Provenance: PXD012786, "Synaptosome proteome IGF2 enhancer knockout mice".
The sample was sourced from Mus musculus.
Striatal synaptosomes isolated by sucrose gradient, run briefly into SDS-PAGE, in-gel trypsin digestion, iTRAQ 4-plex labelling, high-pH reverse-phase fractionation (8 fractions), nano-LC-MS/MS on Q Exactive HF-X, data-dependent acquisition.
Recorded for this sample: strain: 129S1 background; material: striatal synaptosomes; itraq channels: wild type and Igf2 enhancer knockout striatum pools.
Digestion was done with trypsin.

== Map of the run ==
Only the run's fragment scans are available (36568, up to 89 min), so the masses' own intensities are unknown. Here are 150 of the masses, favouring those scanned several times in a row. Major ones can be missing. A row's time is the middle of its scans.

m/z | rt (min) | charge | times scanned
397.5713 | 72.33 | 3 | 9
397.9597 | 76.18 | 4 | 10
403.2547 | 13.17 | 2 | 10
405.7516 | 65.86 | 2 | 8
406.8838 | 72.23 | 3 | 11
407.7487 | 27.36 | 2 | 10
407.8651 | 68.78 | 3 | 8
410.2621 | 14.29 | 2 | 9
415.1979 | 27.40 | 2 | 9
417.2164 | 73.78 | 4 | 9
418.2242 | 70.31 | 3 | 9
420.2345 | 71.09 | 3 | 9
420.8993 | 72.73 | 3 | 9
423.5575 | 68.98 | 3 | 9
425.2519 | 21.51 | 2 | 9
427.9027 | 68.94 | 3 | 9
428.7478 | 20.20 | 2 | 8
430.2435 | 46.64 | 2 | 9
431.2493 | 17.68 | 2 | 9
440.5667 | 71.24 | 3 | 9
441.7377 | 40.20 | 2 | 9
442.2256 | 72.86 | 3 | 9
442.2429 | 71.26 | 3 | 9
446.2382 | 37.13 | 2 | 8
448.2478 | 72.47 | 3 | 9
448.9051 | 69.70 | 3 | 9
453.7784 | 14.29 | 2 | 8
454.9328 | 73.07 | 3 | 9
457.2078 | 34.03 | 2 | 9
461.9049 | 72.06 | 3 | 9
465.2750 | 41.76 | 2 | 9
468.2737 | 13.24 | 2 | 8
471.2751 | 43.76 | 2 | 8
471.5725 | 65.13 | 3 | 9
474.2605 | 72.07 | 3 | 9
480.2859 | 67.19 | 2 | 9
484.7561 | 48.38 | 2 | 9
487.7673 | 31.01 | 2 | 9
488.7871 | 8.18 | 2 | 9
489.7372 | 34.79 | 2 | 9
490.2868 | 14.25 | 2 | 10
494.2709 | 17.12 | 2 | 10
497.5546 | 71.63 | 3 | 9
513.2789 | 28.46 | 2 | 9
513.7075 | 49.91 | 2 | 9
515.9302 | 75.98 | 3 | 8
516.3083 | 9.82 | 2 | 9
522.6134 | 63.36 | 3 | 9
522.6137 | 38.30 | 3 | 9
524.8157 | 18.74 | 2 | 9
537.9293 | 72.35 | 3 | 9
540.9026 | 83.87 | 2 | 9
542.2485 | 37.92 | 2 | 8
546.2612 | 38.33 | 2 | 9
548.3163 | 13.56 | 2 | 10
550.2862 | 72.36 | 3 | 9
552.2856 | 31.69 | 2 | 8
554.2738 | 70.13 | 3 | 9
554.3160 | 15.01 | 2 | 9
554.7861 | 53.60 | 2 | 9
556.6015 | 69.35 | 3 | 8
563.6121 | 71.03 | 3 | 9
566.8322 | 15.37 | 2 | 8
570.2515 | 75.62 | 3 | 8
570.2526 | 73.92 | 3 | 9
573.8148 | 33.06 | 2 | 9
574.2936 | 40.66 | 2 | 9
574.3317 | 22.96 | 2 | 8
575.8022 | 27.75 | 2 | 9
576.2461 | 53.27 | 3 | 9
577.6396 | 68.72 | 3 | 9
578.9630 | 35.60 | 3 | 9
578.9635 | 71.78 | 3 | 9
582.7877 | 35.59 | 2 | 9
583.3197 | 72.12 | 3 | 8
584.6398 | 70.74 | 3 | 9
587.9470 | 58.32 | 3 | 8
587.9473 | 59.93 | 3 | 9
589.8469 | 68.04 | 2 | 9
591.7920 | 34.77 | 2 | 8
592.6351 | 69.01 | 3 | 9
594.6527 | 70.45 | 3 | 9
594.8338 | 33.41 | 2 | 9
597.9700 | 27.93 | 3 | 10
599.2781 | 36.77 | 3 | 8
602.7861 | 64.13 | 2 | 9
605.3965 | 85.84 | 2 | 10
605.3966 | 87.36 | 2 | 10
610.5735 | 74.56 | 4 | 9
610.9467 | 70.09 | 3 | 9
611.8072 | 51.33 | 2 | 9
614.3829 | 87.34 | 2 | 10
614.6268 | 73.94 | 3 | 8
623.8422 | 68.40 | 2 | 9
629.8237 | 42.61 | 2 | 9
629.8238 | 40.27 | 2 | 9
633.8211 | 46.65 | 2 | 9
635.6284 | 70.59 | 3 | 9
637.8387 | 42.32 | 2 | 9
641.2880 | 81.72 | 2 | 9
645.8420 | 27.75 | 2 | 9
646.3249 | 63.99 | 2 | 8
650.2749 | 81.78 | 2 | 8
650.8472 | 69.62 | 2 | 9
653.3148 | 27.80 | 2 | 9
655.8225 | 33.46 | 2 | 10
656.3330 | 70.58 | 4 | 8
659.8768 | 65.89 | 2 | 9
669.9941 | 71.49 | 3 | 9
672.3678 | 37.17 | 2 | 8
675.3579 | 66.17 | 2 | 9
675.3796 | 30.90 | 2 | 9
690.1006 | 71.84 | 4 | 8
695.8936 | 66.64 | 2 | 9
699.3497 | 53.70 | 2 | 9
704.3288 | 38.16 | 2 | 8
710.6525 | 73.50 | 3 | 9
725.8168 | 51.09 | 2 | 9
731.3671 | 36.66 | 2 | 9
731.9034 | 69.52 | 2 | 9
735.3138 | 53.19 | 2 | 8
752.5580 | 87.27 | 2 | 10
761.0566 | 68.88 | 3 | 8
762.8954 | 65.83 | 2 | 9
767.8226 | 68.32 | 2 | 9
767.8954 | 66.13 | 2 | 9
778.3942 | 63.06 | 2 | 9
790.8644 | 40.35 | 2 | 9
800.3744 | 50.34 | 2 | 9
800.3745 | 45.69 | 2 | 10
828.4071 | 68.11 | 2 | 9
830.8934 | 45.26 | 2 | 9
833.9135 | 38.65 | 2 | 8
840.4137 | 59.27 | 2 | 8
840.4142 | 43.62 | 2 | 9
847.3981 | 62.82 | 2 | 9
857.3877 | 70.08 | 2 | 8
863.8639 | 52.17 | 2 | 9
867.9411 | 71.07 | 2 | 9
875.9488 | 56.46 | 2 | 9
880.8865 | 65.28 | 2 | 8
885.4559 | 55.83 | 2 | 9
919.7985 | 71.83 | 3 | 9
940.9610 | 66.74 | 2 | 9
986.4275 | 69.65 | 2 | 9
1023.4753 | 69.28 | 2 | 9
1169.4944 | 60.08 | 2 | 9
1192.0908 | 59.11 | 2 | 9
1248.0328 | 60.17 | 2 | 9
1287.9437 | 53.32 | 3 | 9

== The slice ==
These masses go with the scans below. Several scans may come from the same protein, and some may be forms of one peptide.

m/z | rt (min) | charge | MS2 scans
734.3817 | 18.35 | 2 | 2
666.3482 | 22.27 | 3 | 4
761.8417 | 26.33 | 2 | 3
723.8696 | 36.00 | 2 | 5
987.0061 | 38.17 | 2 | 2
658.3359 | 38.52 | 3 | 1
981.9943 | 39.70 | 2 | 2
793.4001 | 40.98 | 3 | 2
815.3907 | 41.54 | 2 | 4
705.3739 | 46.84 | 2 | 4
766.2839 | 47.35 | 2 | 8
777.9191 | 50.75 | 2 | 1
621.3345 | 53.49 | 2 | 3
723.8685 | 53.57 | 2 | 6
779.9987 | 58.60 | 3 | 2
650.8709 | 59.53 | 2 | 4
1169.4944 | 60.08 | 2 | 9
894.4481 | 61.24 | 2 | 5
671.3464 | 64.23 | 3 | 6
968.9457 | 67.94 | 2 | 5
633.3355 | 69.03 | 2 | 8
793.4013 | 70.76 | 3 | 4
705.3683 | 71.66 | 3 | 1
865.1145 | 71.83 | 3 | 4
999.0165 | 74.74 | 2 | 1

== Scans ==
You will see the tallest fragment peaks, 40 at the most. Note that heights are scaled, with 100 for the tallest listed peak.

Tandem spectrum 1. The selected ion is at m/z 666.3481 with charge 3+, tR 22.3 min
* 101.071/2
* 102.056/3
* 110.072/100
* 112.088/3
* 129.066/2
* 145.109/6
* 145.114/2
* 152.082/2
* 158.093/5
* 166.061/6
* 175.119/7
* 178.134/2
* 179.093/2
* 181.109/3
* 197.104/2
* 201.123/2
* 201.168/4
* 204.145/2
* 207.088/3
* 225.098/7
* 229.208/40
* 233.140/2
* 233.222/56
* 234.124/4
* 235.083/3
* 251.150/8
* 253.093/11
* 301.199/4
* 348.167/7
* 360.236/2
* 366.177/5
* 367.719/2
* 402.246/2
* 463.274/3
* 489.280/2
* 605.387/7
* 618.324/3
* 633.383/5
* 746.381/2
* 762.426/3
Annotation: 175.119 y1 +R; 633.383 b3 +[+144.1021]-SK[+144.1021]E; 762.426 b4 +E; 158.093 y1-NH3; 204.145 a1; 605.387 a3; 366.177 int LHD; 101.071 imm Q; 102.056 imm E; 110.072 imm H; 112.088 imm R-NH3; 145.109 whole tag
Call: [+144.1021]-SK[+144.1021]EEQELHDIHSTR, weak, 60%
Protein: Neuronal membrane glycoprotein M6-a (Gpm6a, P35802), if the peptide is right

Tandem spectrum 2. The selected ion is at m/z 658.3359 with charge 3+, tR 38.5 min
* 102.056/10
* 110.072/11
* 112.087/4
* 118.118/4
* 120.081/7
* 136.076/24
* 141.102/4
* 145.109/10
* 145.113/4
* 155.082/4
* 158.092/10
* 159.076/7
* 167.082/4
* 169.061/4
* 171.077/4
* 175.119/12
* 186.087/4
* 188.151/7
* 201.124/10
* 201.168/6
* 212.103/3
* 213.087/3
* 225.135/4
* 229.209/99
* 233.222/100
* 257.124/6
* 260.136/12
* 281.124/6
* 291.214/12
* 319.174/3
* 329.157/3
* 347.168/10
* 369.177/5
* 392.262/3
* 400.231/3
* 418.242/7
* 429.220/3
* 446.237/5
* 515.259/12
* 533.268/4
Annotation: 291.214 y1 +K[+144.1021]; 392.262 y2 +T; 260.136 b1 +[+144.1021]-D; 347.168 b2 +S; 446.237 b3 +V; 533.268 b4 +S; 329.157 b2-H2O; 515.259 b4-H2O; 319.174 a2; 418.242 a3; 102.056 imm E; 136.076 imm Y; 145.109 whole tag
Call: [+144.1021]-DSVSAAEVGTGQYATTK[+144.1021], strong, 90%
Protein: Band 4.1-like protein 3 (Epb41l3, Q9WV92)

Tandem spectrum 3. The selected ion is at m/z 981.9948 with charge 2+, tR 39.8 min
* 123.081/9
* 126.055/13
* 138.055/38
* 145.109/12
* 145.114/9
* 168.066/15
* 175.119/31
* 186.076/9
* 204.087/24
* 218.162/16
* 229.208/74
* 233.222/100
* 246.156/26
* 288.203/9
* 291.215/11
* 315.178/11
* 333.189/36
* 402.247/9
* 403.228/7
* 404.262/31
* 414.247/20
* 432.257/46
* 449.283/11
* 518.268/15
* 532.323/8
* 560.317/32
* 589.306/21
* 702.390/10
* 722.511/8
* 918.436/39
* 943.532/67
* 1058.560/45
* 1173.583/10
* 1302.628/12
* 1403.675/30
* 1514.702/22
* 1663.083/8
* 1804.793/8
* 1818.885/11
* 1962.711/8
Annotation: 175.119 y1 +R; 518.268 y5; 589.306 y6 +A; 702.390 y7 +I; 943.532 y9 +QL; 1058.560 y10 +D; 1173.583 y11 +D; 1302.628 y12 +E; 1403.675 y13 +T; 246.156 b1 +[+144.1021]-T; 333.189 b2 +S; 432.257 b3 +V; 560.317 b4 +Q; 1514.702 y14-NH3; 315.178 b2-H2O; 414.247 b3-H2O; 218.162 a1; 404.262 a3; 532.323 a4; 145.109 whole tag
Call: [+144.1021]-TSVQTEDDQLIAGQSAR, strong, 95%
Protein: Catenin alpha-1 (Ctnna1, P26231) (or a close relative)

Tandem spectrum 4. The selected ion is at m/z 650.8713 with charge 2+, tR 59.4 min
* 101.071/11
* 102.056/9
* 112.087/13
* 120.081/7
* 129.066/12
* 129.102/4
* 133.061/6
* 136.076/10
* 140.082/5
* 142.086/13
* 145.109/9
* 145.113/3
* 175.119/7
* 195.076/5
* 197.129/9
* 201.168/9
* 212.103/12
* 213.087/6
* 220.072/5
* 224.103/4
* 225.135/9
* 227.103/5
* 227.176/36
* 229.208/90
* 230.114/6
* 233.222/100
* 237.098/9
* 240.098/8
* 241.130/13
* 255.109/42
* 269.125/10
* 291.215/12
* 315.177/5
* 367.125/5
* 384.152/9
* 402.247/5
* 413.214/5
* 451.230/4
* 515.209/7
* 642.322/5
Annotation: 291.215 y1 +K[+144.1021]; 142.086 b1 +[+42.0106]-V; 413.214 b3 +DR; 402.247 y2-NH3; 101.071 imm Q; 102.056 imm E; 112.087 imm R-NH3; 145.109 whole tag
Call: [+42.0106]-VDREQLVQK[+144.1021], strong, 90%
Protein: 14-3-3 protein gamma (Ywhag, P61982)

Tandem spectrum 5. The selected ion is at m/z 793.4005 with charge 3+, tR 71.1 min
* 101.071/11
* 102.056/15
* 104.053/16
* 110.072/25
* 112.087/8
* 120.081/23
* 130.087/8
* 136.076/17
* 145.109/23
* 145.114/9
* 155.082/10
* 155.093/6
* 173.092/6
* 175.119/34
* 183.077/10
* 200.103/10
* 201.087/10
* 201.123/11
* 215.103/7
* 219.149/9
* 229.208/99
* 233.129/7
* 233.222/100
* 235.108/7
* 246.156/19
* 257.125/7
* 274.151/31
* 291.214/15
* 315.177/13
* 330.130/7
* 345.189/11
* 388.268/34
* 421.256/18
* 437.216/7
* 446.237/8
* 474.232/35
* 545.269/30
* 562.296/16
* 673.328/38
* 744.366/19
Annotation: 291.214 y1 +K[+144.1021]; 388.268 y2 +P; 274.151 b1 +[+144.1021]-E; 345.189 b2 +A; 474.232 b3 +E; 545.269 b4 +A; 673.328 b5 +Q; 744.366 b6 +A; 246.156 a1; 446.237 a3; 101.071 imm Q; 102.056 imm E; 104.053 imm M; 112.087 imm R-NH3; 145.109 whole tag
Call: [+144.1021]-EAEAQAAMEANSEGSLTRPK[+144.1021], strong, 90%
Protein: Complexin-1 (Cplx1, P63040)

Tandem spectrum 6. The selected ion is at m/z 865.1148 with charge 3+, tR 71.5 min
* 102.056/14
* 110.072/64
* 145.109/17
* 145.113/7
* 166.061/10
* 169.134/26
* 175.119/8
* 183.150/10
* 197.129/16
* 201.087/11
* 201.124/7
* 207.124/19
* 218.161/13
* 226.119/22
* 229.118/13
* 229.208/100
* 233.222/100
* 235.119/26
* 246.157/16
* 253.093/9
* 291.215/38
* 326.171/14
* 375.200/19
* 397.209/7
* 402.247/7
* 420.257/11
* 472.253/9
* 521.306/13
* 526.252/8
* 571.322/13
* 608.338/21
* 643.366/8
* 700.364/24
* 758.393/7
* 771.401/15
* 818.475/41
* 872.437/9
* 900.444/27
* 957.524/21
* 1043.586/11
Annotation: 291.215 y1 +K[+144.1021]; 420.257 y2 +E; 521.306 y3 +T; 608.338 y4 +S; 818.475 y6 +PL; 1043.586 y8 +PQ; 246.157 b1 +[+144.1021]-T; 375.200 b2 +E; 472.253 b3 +P; 571.322 b4 +V; 700.364 b5 +E; 771.401 b6 +A; 900.444 b7 +E; 402.247 y2-H2O; 218.161 a1; 169.134 int PV-CO; 197.129 int PV; 201.087 int EA; 201.124 int LS; 207.124 int PH-CO; 226.119 int PQ; 229.118 int VE; 235.119 int PH; 326.171 int EPV; 397.209 int PVEA; 526.252 int PVEAE; 102.056 imm E; 110.072 imm H; 145.109 whole tag
Call: [+144.1021]-TEPVEAEVESTPHPQPLSTEK[+144.1021], very strong, 99%
Protein: Band 4.1-like protein 3 (Epb41l3, Q9WV92)

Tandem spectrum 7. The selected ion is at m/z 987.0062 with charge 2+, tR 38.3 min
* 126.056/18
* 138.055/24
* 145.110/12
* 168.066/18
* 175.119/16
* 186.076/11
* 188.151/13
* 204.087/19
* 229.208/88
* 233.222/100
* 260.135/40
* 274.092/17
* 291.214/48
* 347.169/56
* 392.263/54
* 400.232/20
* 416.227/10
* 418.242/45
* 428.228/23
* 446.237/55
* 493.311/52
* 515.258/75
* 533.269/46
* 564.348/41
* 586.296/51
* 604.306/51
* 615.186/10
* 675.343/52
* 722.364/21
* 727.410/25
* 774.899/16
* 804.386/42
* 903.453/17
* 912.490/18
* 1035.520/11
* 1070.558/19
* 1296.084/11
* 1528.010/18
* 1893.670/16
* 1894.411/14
The same neutral mass as scan 2, in a different charge state and at about the same time. Recurring here: that scan's b1, b2, b3, b4, y1 and y2.
Annotation: 291.214 y1 +K[+144.1021]; 392.263 y2 +T; 493.311 y3 +T; 564.348 y4 +A; 727.410 y5 +Y; 912.490 y7 +GQ; 1070.558 y9 +GT; 260.135 b1 +[+144.1021]-D; 347.169 b2 +S; 446.237 b3 +V; 533.269 b4 +S; 604.306 b5 +A; 675.343 b6 +A; 804.386 b7 +E; 903.453 b8 +V; 428.228 b3-H2O; 515.258 b4-H2O; 586.296 b5-H2O; 418.242 a3; 145.110 whole tag
Call: [+144.1021]-DSVSAAEVGTGQYATTK[+144.1021], very strong, 99%
Protein: Band 4.1-like protein 3 (Epb41l3, Q9WV92)

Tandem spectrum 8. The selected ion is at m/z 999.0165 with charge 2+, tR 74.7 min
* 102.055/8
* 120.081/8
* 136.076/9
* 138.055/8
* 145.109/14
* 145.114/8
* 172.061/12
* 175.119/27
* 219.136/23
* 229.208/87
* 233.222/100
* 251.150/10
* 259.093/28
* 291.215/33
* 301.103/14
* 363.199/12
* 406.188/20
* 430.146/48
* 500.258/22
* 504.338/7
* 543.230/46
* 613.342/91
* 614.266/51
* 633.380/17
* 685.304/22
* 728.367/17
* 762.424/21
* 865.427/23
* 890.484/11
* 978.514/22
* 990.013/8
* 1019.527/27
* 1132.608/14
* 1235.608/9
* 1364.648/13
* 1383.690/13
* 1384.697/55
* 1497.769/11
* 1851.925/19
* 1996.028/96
Annotation: 175.119 y1 +R; 363.199 y3 +ST; 500.258 y4 +H; 613.342 y5 +I; 728.367 y6 +D; 865.427 y7 +H; 978.514 y8 +L; 1235.608 y10 +QE; 1364.648 y11 +E; 504.338 b2 +[+144.1021]-SK[+144.1021]; 633.380 b3 +E; 762.424 b4 +E; 890.484 b5 +Q; 1019.527 b6 +E; 1132.608 b7 +L; 1384.697 b9 +HD; 1497.769 b10 +I; 990.013 p-H2O++; 102.055 imm E; 145.109 whole tag
Call: [+144.1021]-SK[+144.1021]EEQELHDIHSTR, very strong, 99%
Protein: Neuronal membrane glycoprotein M6-a (Gpm6a, P35802)

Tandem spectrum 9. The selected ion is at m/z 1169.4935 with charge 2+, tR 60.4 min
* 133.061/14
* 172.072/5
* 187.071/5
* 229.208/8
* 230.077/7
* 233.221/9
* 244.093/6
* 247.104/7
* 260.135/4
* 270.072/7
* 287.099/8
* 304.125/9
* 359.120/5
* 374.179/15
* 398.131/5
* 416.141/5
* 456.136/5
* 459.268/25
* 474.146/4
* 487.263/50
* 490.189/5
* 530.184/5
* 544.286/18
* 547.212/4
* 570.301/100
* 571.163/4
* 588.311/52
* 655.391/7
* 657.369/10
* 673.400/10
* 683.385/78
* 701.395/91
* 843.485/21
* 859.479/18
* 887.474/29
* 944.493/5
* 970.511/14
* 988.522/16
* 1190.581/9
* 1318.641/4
Annotation: 133.061 y1 +N; 247.104 y2 +N; 304.125 y3 +G; 490.189 y5 +GE; 547.212 y6 +G; 260.135 b1 +[+144.1021]-D; 374.179 b2 +N; 487.263 b3 +L; 588.311 b4 +T; 701.395 b5 +L; 887.474 b6 +W; 988.522 b7 +T; 1190.581 b9 +SD; 1318.641 b10 +Q; 230.077 y2-NH3; 287.099 y3-NH3; 416.141 y4-NH3; 530.184 y6-NH3; 570.301 b4-H2O; 683.385 b5-H2O; 970.511 b7-H2O; 459.268 a3; 673.400 a5; 859.479 a6; 172.072 int GN; 187.071 int GE; 244.093 int DQ; 359.120 int QDD; 474.146 int QDDD
Call: [+144.1021]-DNLTLWTSDQQDDDGGEGNN, very strong, 99%
Protein: 14-3-3 protein gamma (Ywhag, P61982)

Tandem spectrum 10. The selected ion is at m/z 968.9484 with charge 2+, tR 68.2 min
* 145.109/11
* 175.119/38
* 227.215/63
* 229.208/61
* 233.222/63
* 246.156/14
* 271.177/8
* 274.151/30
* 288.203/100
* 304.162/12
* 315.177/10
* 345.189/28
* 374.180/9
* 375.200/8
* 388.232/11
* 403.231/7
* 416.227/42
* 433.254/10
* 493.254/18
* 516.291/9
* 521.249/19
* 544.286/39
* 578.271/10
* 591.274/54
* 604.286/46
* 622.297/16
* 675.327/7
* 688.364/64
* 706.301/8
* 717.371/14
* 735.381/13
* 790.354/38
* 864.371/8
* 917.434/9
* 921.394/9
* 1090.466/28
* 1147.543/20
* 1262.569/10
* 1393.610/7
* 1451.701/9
Annotation: 175.119 y1 +R; 288.203 y2 +L; 403.231 y3 +D; 688.364 y6 +GVE; 917.434 y8 +ND; 1147.543 y10 +MV; 1262.569 y11 +D; 1393.610 y12 +M; 274.151 b1 +[+144.1021]-E; 345.189 b2 +A; 416.227 b3 +A; 544.286 b4 +Q; 675.327 b5 +M; 790.354 b6 +D; 921.394 b7 +M; 271.177 y2-NH3; 246.156 a1; 388.232 a3; 516.291 a4; 145.109 whole tag
Call: [+144.1021]-EAAQMDMVNDGVEDLR, very strong, 99%
Protein: Glutathione S-transferase P 1 (Gstp1, P19157)

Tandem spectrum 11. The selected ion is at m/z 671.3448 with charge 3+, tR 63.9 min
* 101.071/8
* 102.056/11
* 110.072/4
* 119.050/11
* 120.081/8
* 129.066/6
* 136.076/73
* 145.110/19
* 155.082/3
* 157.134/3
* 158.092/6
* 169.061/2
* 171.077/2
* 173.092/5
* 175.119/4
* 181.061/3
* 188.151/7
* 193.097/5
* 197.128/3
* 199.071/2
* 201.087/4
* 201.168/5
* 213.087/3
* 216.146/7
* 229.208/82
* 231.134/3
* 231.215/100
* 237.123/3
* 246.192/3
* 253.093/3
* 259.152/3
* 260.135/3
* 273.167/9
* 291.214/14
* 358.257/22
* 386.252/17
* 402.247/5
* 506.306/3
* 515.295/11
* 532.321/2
Annotation: 291.214 y1 +K[+144.1021]; 506.306 y3 +SQ; 216.146 b1 +[+144.1021]-A; 273.167 b2 +G; 386.252 b3 +L; 515.295 b4 +E; 402.247 y2-NH3; 188.151 a1; 358.257 a3; 101.071 imm Q; 102.056 imm E; 136.076 imm Y; 145.110 whole tag
Call: [+144.1021]-AGLEQGSDAGYLAESQK[+144.1021], strong, 90%
Protein: Trifunctional enzyme subunit alpha, mitochondrial (Hadha, Q8BMS1)

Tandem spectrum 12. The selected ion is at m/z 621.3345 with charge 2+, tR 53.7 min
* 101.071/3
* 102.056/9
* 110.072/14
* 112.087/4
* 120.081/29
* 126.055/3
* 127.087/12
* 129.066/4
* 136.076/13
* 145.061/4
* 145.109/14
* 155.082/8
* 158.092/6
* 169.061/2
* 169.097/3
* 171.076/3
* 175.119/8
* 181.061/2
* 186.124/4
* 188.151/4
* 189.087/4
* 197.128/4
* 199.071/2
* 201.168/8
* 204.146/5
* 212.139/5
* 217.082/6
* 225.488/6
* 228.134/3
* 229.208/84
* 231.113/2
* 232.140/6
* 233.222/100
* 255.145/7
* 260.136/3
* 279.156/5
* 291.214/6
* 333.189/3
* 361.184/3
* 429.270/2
Annotation: 175.119 y1 +R; 232.140 b1 +[+144.1021]-S; 361.184 b2 +E; 158.092 y1-NH3; 255.145 y2-NH3; 204.146 a1; 333.189 a2; 102.056 imm E; 112.087 imm R-NH3; 145.109 whole tag
Call: [+144.1021]-SEINVEGPPR, strong, 90%
Protein: Basigin (Bsg, P18572)

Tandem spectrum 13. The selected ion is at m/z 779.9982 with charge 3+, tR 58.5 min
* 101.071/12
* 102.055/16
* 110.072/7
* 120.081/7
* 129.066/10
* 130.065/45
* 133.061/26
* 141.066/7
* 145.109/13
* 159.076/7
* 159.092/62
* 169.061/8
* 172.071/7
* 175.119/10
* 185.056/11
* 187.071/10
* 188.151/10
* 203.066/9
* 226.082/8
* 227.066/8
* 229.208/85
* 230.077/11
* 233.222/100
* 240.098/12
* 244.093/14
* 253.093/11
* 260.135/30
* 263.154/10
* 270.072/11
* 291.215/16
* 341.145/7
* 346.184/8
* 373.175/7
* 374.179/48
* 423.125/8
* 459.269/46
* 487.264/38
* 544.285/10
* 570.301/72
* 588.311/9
The same neutral mass as scan 9, at another charge, but 2 min earlier. Recurring here: scan 9's b1, b2, b3, b4 and y1.
Annotation: 133.061 y1 +N; 260.135 b1 +[+144.1021]-D; 374.179 b2 +N; 487.264 b3 +L; 588.311 b4 +T; 230.077 y2-NH3; 570.301 b4-H2O; 346.184 a2; 459.269 a3; 159.076 int GE-CO; 169.061 int GE-H2O; 172.071 int GN; 185.056 int SD-H2O; 187.071 int GE; 203.066 int SD; 244.093 int DQ; 101.071 imm Q; 102.055 imm E; 159.092 imm W; 145.109 whole tag
Call: [+144.1021]-DNLTLWTSDQQDDDGGEGNN, strong, 90%
Protein: 14-3-3 protein gamma (Ywhag, P61982)

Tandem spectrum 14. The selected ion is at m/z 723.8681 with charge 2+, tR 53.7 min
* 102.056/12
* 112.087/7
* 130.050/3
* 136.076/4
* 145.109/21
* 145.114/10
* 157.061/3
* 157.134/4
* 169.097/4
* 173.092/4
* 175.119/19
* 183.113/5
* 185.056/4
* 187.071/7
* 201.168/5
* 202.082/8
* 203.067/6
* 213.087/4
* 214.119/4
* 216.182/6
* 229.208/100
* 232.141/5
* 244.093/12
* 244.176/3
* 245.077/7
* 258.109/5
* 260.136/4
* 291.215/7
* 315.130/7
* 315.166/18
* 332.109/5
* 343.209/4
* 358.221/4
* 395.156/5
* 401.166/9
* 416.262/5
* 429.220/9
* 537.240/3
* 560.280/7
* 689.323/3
Annotation: 175.119 y1 +R; 232.141 y2 +G; 416.262 y4 +AL; 244.176 b1 +[+144.1021]-V; 358.221 b2 +N; 560.280 b4 +SD; 689.323 b5 +E; 216.182 a1; 102.056 imm E; 112.087 imm R-NH3; 145.109 whole tag
Call: [+144.1021]-VNSDEVGGEALGR, strong, 90%
Protein: Hemoglobin subunit beta-1 (Hbb-b1, P02088) (or a close relative)

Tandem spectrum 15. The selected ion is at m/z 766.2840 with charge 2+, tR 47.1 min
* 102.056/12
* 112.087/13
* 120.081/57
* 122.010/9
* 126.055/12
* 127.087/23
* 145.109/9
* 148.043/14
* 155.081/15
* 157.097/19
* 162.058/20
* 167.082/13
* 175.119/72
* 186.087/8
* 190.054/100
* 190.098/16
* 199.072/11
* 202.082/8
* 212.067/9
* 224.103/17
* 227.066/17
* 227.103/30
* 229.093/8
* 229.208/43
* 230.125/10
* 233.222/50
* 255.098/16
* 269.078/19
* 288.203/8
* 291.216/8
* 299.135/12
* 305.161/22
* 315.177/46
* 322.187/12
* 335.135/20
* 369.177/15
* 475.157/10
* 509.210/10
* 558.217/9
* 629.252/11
Annotation: 175.119 y1 +R; 322.187 y2 +F; 558.217 y4 +SC[+45.9877]; 629.252 y5 +A; 190.054 b1 +[+42.0106]-M[+15.9949]; 305.161 y2-NH3; 255.098 b2-CH4SO; 162.058 a1; 299.135 int PSN; 102.056 imm E; 112.087 imm R-NH3; 120.081 imm F
Call: [+42.0106]-M[+15.9949]EDGPSNNASC[+45.9877]FR, strong, 90%
Protein: Isoform 3 of cAMP and cAMP-inhibited cGMP 3',5'-cyclic phosphodiesterase 10A (Pde10a, Q8CA95-3) (or a close relative)

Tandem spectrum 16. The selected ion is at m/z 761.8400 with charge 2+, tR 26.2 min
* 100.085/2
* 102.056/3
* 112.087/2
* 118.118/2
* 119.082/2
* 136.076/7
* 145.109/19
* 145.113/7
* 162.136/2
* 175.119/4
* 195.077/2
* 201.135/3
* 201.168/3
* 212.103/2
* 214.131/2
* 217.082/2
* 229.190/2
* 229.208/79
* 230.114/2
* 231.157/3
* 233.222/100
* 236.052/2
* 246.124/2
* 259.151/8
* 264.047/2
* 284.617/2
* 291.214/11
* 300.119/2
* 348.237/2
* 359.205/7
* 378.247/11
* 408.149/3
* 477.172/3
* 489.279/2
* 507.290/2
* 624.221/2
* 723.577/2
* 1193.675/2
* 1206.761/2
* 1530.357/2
Annotation: 291.214 y1 +K[+144.1021]; 378.247 y2 +S; 507.290 y3 +E; 259.151 b1 +[+144.1021]-N; 408.149 b2 +C[+45.9877]; 624.221 b4 +SE; 489.279 y3-H2O; 477.172 b3-H2O; 231.157 a1; 102.056 imm E; 136.076 imm Y; 145.109 whole tag
Call: [+144.1021]-NC[+45.9877]SETQYESK[+144.1021], very strong, 99%
Protein: 14-3-3 protein gamma (Ywhag, P61982)

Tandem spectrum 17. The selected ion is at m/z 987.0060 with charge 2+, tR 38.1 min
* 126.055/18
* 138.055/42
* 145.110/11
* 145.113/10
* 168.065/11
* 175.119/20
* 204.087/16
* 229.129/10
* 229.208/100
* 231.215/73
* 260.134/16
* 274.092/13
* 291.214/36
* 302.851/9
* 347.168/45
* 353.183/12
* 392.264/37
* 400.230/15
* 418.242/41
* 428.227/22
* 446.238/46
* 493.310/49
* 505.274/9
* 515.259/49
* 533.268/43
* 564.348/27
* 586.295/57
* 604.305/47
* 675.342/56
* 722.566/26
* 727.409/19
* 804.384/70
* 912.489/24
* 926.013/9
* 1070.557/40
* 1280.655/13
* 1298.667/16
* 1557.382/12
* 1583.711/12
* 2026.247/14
The same precursor as scan 7 and at about the same time. Shared peaks include that scan's b7, y1, y2, y3, y4, y5, y7 and y9.
Annotation: 291.214 y1 +K[+144.1021]; 392.264 y2 +T; 493.310 y3 +T; 564.348 y4 +A; 727.409 y5 +Y; 912.489 y7 +GQ; 1070.557 y9 +GT; 1298.667 y11 +EV; 260.134 b1 +[+144.1021]-D; 347.168 b2 +S; 446.238 b3 +V; 533.268 b4 +S; 604.305 b5 +A; 675.342 b6 +A; 804.384 b7 +E; 1280.655 y11-H2O; 428.227 b3-H2O; 515.259 b4-H2O; 586.295 b5-H2O; 418.242 a3; 505.274 a4; 145.110 whole tag
Call: [+144.1021]-DSVSAAEVGTGQYATTK[+144.1021], very strong, 99%
Protein: Band 4.1-like protein 3 (Epb41l3, Q9WV92)

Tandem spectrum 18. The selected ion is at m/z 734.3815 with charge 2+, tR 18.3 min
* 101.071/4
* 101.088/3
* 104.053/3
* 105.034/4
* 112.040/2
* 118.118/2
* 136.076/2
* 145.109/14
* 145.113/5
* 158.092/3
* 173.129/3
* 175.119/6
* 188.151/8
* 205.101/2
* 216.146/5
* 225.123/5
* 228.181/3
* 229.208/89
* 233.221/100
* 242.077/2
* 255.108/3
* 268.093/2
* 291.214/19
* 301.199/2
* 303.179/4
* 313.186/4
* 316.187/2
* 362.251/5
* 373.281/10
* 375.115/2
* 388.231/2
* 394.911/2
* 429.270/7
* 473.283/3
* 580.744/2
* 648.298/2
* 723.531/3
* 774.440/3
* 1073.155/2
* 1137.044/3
Annotation: 291.214 y1 +K[+144.1021]; 362.251 y2 +A; 216.146 b1 +[+144.1021]-A; 303.179 b2 +S; 473.283 b4 +LG; 188.151 a1; 101.071 imm Q; 145.109 whole tag
Call: [+144.1021]-ASLGSDDSTQAK[+144.1021], moderate, 70%
Protein: Adenylate cyclase type 9 (Adcy9, P51830), if the peptide is right

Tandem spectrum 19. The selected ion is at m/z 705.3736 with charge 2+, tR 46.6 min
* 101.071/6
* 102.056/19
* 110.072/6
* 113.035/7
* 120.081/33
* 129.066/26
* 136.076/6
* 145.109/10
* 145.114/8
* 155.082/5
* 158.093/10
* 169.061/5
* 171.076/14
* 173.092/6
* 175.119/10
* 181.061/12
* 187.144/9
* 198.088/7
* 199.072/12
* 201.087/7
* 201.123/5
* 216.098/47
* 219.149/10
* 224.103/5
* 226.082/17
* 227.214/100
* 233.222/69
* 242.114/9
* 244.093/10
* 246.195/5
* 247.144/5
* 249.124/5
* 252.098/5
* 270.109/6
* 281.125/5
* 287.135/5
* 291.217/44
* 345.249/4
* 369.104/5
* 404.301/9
Annotation: 291.217 y1 +K[+144.1021]; 404.301 y2 +I; 216.098 b2 +TN; 287.135 b3 +A; 198.088 b2-H2O; 199.072 b2-NH3; 270.109 b3-NH3; 102.056 imm E; 120.081 imm F; 145.109 whole tag
Call: TNAENEFVTIK[+144.1021], weak, 55%
Protein: Keratin, type II cytoskeletal 1 (KRT1, P04264, Homo sapiens) (or a close relative), a common contaminant, if the peptide is right

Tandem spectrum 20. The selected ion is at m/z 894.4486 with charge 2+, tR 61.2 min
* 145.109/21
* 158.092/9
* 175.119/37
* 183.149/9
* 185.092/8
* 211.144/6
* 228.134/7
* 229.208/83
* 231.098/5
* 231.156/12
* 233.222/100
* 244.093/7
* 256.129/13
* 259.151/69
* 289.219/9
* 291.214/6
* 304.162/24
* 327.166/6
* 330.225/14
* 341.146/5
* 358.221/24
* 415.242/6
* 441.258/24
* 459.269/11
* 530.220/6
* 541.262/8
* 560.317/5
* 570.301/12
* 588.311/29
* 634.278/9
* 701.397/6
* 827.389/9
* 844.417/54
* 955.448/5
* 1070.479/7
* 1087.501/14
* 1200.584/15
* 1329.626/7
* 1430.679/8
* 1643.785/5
Annotation: 175.119 y1 +R; 304.162 y2 +E; 634.278 y5 +SNE; 844.417 y7 +PL; 1087.501 y9 +NE; 1200.584 y10 +L; 1329.626 y11 +E; 1430.679 y12 +T; 259.151 b1 +[+144.1021]-N; 358.221 b2 +V; 459.269 b3 +T; 588.311 b4 +E; 701.397 b5 +L; 158.092 y1-NH3; 530.220 y4-NH3; 827.389 y7-NH3; 955.448 y8-H2O; 1070.479 y9-NH3; 441.258 b3-H2O; 570.301 b4-H2O; 231.156 a1; 330.225 a2; 560.317 a4; 183.149 int PL-CO; 211.144 int PL; 228.134 int LN; 231.098 int TE; 244.093 int NE; 341.146 int NEP; 541.262 int PLSNE; 145.109 whole tag
Call: [+144.1021]-NVTELNEPLSNEER, very strong, 99%
Protein: 14-3-3 protein gamma (Ywhag, P61982)

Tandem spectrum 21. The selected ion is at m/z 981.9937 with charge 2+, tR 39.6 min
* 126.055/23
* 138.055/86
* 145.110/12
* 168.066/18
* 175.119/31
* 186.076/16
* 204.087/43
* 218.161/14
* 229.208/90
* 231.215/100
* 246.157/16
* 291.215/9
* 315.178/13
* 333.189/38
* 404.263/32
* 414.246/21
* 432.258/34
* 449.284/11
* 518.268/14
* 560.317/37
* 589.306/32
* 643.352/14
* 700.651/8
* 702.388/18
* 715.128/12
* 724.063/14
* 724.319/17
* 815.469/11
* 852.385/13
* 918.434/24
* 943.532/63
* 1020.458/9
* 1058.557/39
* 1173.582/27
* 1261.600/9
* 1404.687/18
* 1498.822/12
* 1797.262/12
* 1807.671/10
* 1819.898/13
The same precursor as scan 3 and at about the same time. Shared peaks include that scan's b4, y1, y5, y6, y7, y9, y10 and y11.
Annotation: 175.119 y1 +R; 518.268 y5; 589.306 y6 +A; 702.388 y7 +I; 815.469 y8 +L; 943.532 y9 +Q; 1058.557 y10 +D; 1173.582 y11 +D; 246.157 b1 +[+144.1021]-T; 333.189 b2 +S; 432.258 b3 +V; 560.317 b4 +Q; 1020.458 b8; 1261.600 b10 +QL; 315.178 b2-H2O; 414.246 b3-H2O; 643.352 b5-H2O; 218.161 a1; 404.263 a3; 145.110 whole tag
Call: [+144.1021]-TSVQTEDDQLIAGQSAR, strong, 90% or [+144.1021]-TSVQTEDDQLIAGSQAR, very weak, 5%
These differ by one swap of neighbours.
Protein: Catenin alpha-1 (Ctnna1, P26231) (or a close relative)

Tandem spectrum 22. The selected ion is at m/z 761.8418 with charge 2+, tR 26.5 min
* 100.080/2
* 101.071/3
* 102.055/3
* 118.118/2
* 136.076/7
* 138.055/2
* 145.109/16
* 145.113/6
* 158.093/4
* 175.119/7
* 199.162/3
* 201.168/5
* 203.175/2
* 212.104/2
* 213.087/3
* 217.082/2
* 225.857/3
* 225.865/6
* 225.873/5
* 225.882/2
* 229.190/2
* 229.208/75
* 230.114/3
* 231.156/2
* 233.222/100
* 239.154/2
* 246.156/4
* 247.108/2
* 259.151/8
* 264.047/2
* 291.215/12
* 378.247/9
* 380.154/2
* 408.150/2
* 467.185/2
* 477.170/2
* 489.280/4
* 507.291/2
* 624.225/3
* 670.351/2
The same precursor as scan 16 and at about the same time. The peaks in common include that scan's b1, b2, b4, y1, y2 and y3.
Annotation: 291.215 y1 +K[+144.1021]; 378.247 y2 +S; 507.291 y3 +E; 670.351 y4 +Y; 259.151 b1 +[+144.1021]-N; 408.150 b2 +C[+45.9877]; 624.225 b4 +SE; 489.280 y3-H2O; 477.170 b3-H2O; 231.156 a1; 380.154 a2; 467.185 a3; 101.071 imm Q; 102.055 imm E; 136.076 imm Y; 145.109 whole tag
Call: [+144.1021]-NC[+45.9877]SETQYESK[+144.1021], very strong, 99%
Protein: 14-3-3 protein gamma (Ywhag, P61982)

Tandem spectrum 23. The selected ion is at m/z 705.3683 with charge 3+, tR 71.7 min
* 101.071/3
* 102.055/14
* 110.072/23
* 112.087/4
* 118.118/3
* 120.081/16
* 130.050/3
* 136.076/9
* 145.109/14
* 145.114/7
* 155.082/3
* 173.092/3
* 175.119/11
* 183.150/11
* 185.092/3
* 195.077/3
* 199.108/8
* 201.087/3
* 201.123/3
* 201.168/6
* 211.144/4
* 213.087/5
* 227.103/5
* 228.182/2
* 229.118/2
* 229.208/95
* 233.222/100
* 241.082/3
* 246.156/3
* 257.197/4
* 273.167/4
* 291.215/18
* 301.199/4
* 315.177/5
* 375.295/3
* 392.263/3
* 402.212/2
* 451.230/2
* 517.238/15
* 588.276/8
Annotation: 291.215 y1 +K[+144.1021]; 392.263 y2 +T; 273.167 b1 +[+144.1021]-Q; 402.212 b2 +E; 517.238 b3 +D; 588.276 b4 +A; 101.071 imm Q; 102.055 imm E; 145.109 whole tag
Call: [+144.1021]-QEDAPMIEPLVPEETK[+144.1021], strong, 90%
Protein: Band 4.1-like protein 3 (Epb41l3, Q9WV92)

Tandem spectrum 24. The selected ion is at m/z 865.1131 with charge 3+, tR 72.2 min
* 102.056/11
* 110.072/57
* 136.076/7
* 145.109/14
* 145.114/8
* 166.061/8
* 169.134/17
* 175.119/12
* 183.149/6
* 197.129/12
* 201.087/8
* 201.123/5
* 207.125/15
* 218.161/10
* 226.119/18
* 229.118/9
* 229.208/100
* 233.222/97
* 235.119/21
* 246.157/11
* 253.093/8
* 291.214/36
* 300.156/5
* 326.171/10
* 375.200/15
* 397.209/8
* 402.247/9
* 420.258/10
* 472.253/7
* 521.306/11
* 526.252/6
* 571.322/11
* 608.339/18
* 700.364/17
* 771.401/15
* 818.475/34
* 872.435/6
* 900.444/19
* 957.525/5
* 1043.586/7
Same precursor as scan 6. Shared peaks include that scan's b6, b7, y1, y2, y3, y4, y6 and y8.
Annotation: 291.214 y1 +K[+144.1021]; 420.258 y2 +E; 521.306 y3 +T; 608.339 y4 +S; 818.475 y6 +PL; 1043.586 y8 +PQ; 246.157 b1 +[+144.1021]-T; 375.200 b2 +E; 472.253 b3 +P; 571.322 b4 +V; 700.364 b5 +E; 771.401 b6 +A; 900.444 b7 +E; 402.247 y2-H2O; 218.161 a1; 169.134 int PV-CO; 197.129 int PV; 201.087 int EA; 201.123 int LS; 207.125 int PH-CO; 226.119 int PQ; 229.118 int VE; 235.119 int PH; 300.156 int VEA; 326.171 int EPV; 397.209 int PVEA; 526.252 int PVEAE; 102.056 imm E; 110.072 imm H; 145.109 whole tag
Call: [+144.1021]-TEPVEAEVESTPHPQPLSTEK[+144.1021], very strong, 99%
Protein: Band 4.1-like protein 3 (Epb41l3, Q9WV92)

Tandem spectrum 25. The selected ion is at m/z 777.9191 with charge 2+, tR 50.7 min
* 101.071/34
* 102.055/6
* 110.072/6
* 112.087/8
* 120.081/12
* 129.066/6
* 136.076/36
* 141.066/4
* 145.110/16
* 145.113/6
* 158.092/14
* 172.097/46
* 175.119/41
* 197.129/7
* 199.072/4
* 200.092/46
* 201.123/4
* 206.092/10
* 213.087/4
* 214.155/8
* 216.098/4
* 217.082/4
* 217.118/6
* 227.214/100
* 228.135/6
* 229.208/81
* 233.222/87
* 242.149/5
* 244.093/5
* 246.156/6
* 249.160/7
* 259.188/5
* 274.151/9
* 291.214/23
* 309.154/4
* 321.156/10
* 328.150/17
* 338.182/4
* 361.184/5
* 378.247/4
Annotation: -
Call: no peptide assigned

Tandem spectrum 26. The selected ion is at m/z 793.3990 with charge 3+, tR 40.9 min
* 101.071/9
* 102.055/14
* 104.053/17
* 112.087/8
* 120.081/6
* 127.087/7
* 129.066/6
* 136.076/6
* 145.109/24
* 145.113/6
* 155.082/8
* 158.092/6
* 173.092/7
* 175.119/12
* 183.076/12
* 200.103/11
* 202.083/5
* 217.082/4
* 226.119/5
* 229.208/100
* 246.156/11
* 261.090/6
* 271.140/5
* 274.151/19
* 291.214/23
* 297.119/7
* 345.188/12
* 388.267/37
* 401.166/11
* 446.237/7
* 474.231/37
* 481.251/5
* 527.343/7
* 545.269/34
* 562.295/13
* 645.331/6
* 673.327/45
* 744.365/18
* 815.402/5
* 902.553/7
Same precursor as scan 5, but 30 min earlier. Recurring here: that scan's b1, b2, b3, b4, b5, b6, y1 and y2.
Annotation: 291.214 y1 +K[+144.1021]; 388.267 y2 +P; 902.553 y7; 274.151 b1 +[+144.1021]-E; 345.188 b2 +A; 474.231 b3 +E; 545.269 b4 +A; 673.327 b5 +Q; 744.365 b6 +A; 815.402 b7 +A; 527.343 y3-NH3; 246.156 a1; 446.237 a3; 645.331 a5; 200.103 int AQ; 202.083 int NS; 217.082 int SE; 261.090 int ME; 271.140 int AQA; 101.071 imm Q; 102.055 imm E; 104.053 imm M; 112.087 imm R-NH3; 145.109 whole tag
Call: [+144.1021]-EAEAQAAMEANSEGSLTRPK[+144.1021], very strong, 99%
Protein: Complexin-1 (Cplx1, P63040)

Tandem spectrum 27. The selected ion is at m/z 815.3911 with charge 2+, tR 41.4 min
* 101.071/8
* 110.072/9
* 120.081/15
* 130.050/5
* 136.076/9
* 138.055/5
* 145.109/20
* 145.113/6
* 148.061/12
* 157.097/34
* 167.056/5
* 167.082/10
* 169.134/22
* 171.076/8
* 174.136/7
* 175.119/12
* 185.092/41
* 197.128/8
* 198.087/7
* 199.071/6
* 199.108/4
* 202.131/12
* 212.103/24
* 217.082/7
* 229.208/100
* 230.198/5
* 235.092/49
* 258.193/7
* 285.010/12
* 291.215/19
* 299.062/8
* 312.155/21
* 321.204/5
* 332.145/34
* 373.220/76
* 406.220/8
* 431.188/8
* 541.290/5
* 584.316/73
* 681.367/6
Annotation: 148.061 y1 +E; 235.092 y2 +S; 332.145 y3 +P; 258.193 b1 +[+144.1021]-I; 373.220 b2 +D; 584.316 b4 +PN; 681.367 b5 +P; 130.050 y1-H2O; 217.082 y2-H2O; 230.198 a1; 312.155 int PVD; 101.071 imm Q; 145.109 whole tag
Call: [+144.1021]-IDPNPVDSQSTPSE, very strong, 99%
Protein: TIP41-like protein (Tiprl, Q8BH58)

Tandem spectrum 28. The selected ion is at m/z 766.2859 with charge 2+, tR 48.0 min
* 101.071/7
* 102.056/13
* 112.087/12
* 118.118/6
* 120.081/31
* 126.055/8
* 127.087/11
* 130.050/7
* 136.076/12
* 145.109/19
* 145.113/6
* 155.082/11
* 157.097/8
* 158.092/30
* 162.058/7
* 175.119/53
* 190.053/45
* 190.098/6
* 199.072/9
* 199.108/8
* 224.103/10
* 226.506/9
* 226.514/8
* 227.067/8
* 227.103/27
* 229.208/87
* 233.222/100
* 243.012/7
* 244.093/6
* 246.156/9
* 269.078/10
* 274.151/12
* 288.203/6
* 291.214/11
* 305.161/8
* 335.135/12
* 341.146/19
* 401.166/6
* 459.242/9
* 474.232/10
Annotation: 175.119 y1 +R; 190.053 b1 +[+42.0106]-M[+15.9949]; 158.092 y1-NH3; 305.161 y2-NH3; 162.058 a1; 102.056 imm E; 112.087 imm R-NH3; 120.081 imm F
Call: [+42.0106]-M[+15.9949]EDGPSNNASC[+45.9877]FR, weak, 60%
Protein: Isoform 3 of cAMP and cAMP-inhibited cGMP 3',5'-cyclic phosphodiesterase 10A (Pde10a, Q8CA95-3) (or a close relative), if the peptide is right

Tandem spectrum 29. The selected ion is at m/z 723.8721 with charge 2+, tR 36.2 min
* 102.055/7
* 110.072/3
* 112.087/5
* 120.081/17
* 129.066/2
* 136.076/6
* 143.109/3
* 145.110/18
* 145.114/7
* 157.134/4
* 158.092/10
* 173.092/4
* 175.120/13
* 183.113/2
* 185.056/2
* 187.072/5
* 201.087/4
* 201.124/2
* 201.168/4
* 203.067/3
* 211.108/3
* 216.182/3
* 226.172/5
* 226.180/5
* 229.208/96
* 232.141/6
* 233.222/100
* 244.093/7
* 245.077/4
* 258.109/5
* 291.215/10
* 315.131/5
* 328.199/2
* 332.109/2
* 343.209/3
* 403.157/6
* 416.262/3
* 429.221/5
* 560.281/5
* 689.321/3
Same precursor as scan 14, but 17 min earlier. The peaks in common include that scan's b4, b5, y1, y2 and y4.
Annotation: 175.120 y1 +R; 232.141 y2 +G; 416.262 y4 +AL; 560.281 b4; 689.321 b5 +E; 158.092 y1-NH3; 328.199 y3-NH3; 216.182 a1; 102.055 imm E; 112.087 imm R-NH3; 145.110 whole tag
Call: [+144.1021]-VNSDEVGGEALGR, strong, 90%
Protein: Hemoglobin subunit beta-1 (Hbb-b1, P02088) (or a close relative)

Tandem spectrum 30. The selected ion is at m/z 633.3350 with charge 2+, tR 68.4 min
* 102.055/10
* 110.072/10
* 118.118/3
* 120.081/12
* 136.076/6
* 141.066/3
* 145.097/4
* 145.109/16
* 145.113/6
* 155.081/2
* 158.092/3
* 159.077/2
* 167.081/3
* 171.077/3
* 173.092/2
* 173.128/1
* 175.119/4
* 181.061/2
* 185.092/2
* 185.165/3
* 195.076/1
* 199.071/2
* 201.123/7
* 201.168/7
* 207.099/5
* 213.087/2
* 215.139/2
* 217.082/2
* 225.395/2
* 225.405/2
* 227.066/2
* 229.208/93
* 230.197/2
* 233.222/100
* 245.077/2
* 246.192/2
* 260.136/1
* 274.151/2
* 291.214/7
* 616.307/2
Annotation: -
Call: no peptide assigned

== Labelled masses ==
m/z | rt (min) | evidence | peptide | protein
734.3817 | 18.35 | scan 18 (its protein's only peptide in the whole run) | [+144.1021]-ASLGSDDSTQAK[+144.1021] (uncertain) | Adcy9, if the peptide is right (rests on one peptide)
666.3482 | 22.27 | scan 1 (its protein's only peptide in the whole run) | [+144.1021]-SK[+144.1021]EEQELHDIHSTR (uncertain) | Gpm6a, if the peptide is right (rests on one peptide)
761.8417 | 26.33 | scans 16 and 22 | [+144.1021]-NC[+45.9877]SETQYESK[+144.1021] | Ywhag
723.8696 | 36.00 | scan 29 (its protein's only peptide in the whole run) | [+144.1021]-VNSDEVGGEALGR | Hbb-b1 (or a close relative) (rests on one peptide)
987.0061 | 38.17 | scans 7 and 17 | [+144.1021]-DSVSAAEVGTGQYATTK[+144.1021] | Epb41l3
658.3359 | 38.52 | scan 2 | [+144.1021]-DSVSAAEVGTGQYATTK[+144.1021] | Epb41l3
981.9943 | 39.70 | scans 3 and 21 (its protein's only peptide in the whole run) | [+144.1021]-TSVQTEDDQLIAGQSAR | Ctnna1 (or a close relative) (rests on one peptide)
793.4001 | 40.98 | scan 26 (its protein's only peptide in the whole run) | [+144.1021]-EAEAQAAMEANSEGSLTRPK[+144.1021] | Cplx1 (rests on one peptide)
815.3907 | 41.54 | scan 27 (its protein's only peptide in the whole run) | [+144.1021]-IDPNPVDSQSTPSE | Tiprl (rests on one peptide)
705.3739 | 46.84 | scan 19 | TNAENEFVTIK[+144.1021] (uncertain) | KRT1 of Homo sapiens (or a close relative), a contaminant, if the peptide is right
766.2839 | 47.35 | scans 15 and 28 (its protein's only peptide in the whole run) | [+42.0106]-M[+15.9949]EDGPSNNASC[+45.9877]FR | Pde10a (or a close relative) (rests on one peptide)
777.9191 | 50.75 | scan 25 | unknown | -
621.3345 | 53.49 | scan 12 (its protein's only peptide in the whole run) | [+144.1021]-SEINVEGPPR | Bsg (rests on one peptide)
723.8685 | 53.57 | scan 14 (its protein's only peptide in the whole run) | [+144.1021]-VNSDEVGGEALGR | Hbb-b1 (or a close relative) (rests on one peptide)
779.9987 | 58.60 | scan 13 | [+144.1021]-DNLTLWTSDQQDDDGGEGNN | Ywhag
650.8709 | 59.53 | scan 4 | [+42.0106]-VDREQLVQK[+144.1021] | Ywhag
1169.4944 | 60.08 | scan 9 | [+144.1021]-DNLTLWTSDQQDDDGGEGNN | Ywhag
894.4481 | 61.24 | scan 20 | [+144.1021]-NVTELNEPLSNEER | Ywhag
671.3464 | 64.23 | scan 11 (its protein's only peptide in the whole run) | [+144.1021]-AGLEQGSDAGYLAESQK[+144.1021] | Hadha (rests on one peptide)
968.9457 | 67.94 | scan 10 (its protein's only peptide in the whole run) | [+144.1021]-EAAQMDMVNDGVEDLR | Gstp1 (rests on one peptide)
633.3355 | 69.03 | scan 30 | unknown | -
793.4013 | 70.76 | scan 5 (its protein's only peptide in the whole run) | [+144.1021]-EAEAQAAMEANSEGSLTRPK[+144.1021] | Cplx1 (rests on one peptide)
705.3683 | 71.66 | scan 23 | [+144.1021]-QEDAPMIEPLVPEETK[+144.1021] | Epb41l3
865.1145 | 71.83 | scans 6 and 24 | [+144.1021]-TEPVEAEVESTPHPQPLSTEK[+144.1021] | Epb41l3
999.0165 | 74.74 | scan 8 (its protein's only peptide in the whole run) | [+144.1021]-SK[+144.1021]EEQELHDIHSTR | Gpm6a (rests on one peptide)

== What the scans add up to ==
- Scans 2, 6, 7, 17, 23 and 24: 3 peptides of Band 4.1-like protein 3 (Epb41l3, Q9WV92). These scans cover residues 467-483, 609-624 and 669-689 of its 929 residues.
- Scans 4, 9, 13, 16, 20 and 22: 4 peptides of 14-3-3 protein gamma (Ywhag, P61982). These scans cover residues 2-10, 29-42, 111-120 and 228-247 of its 247 residues.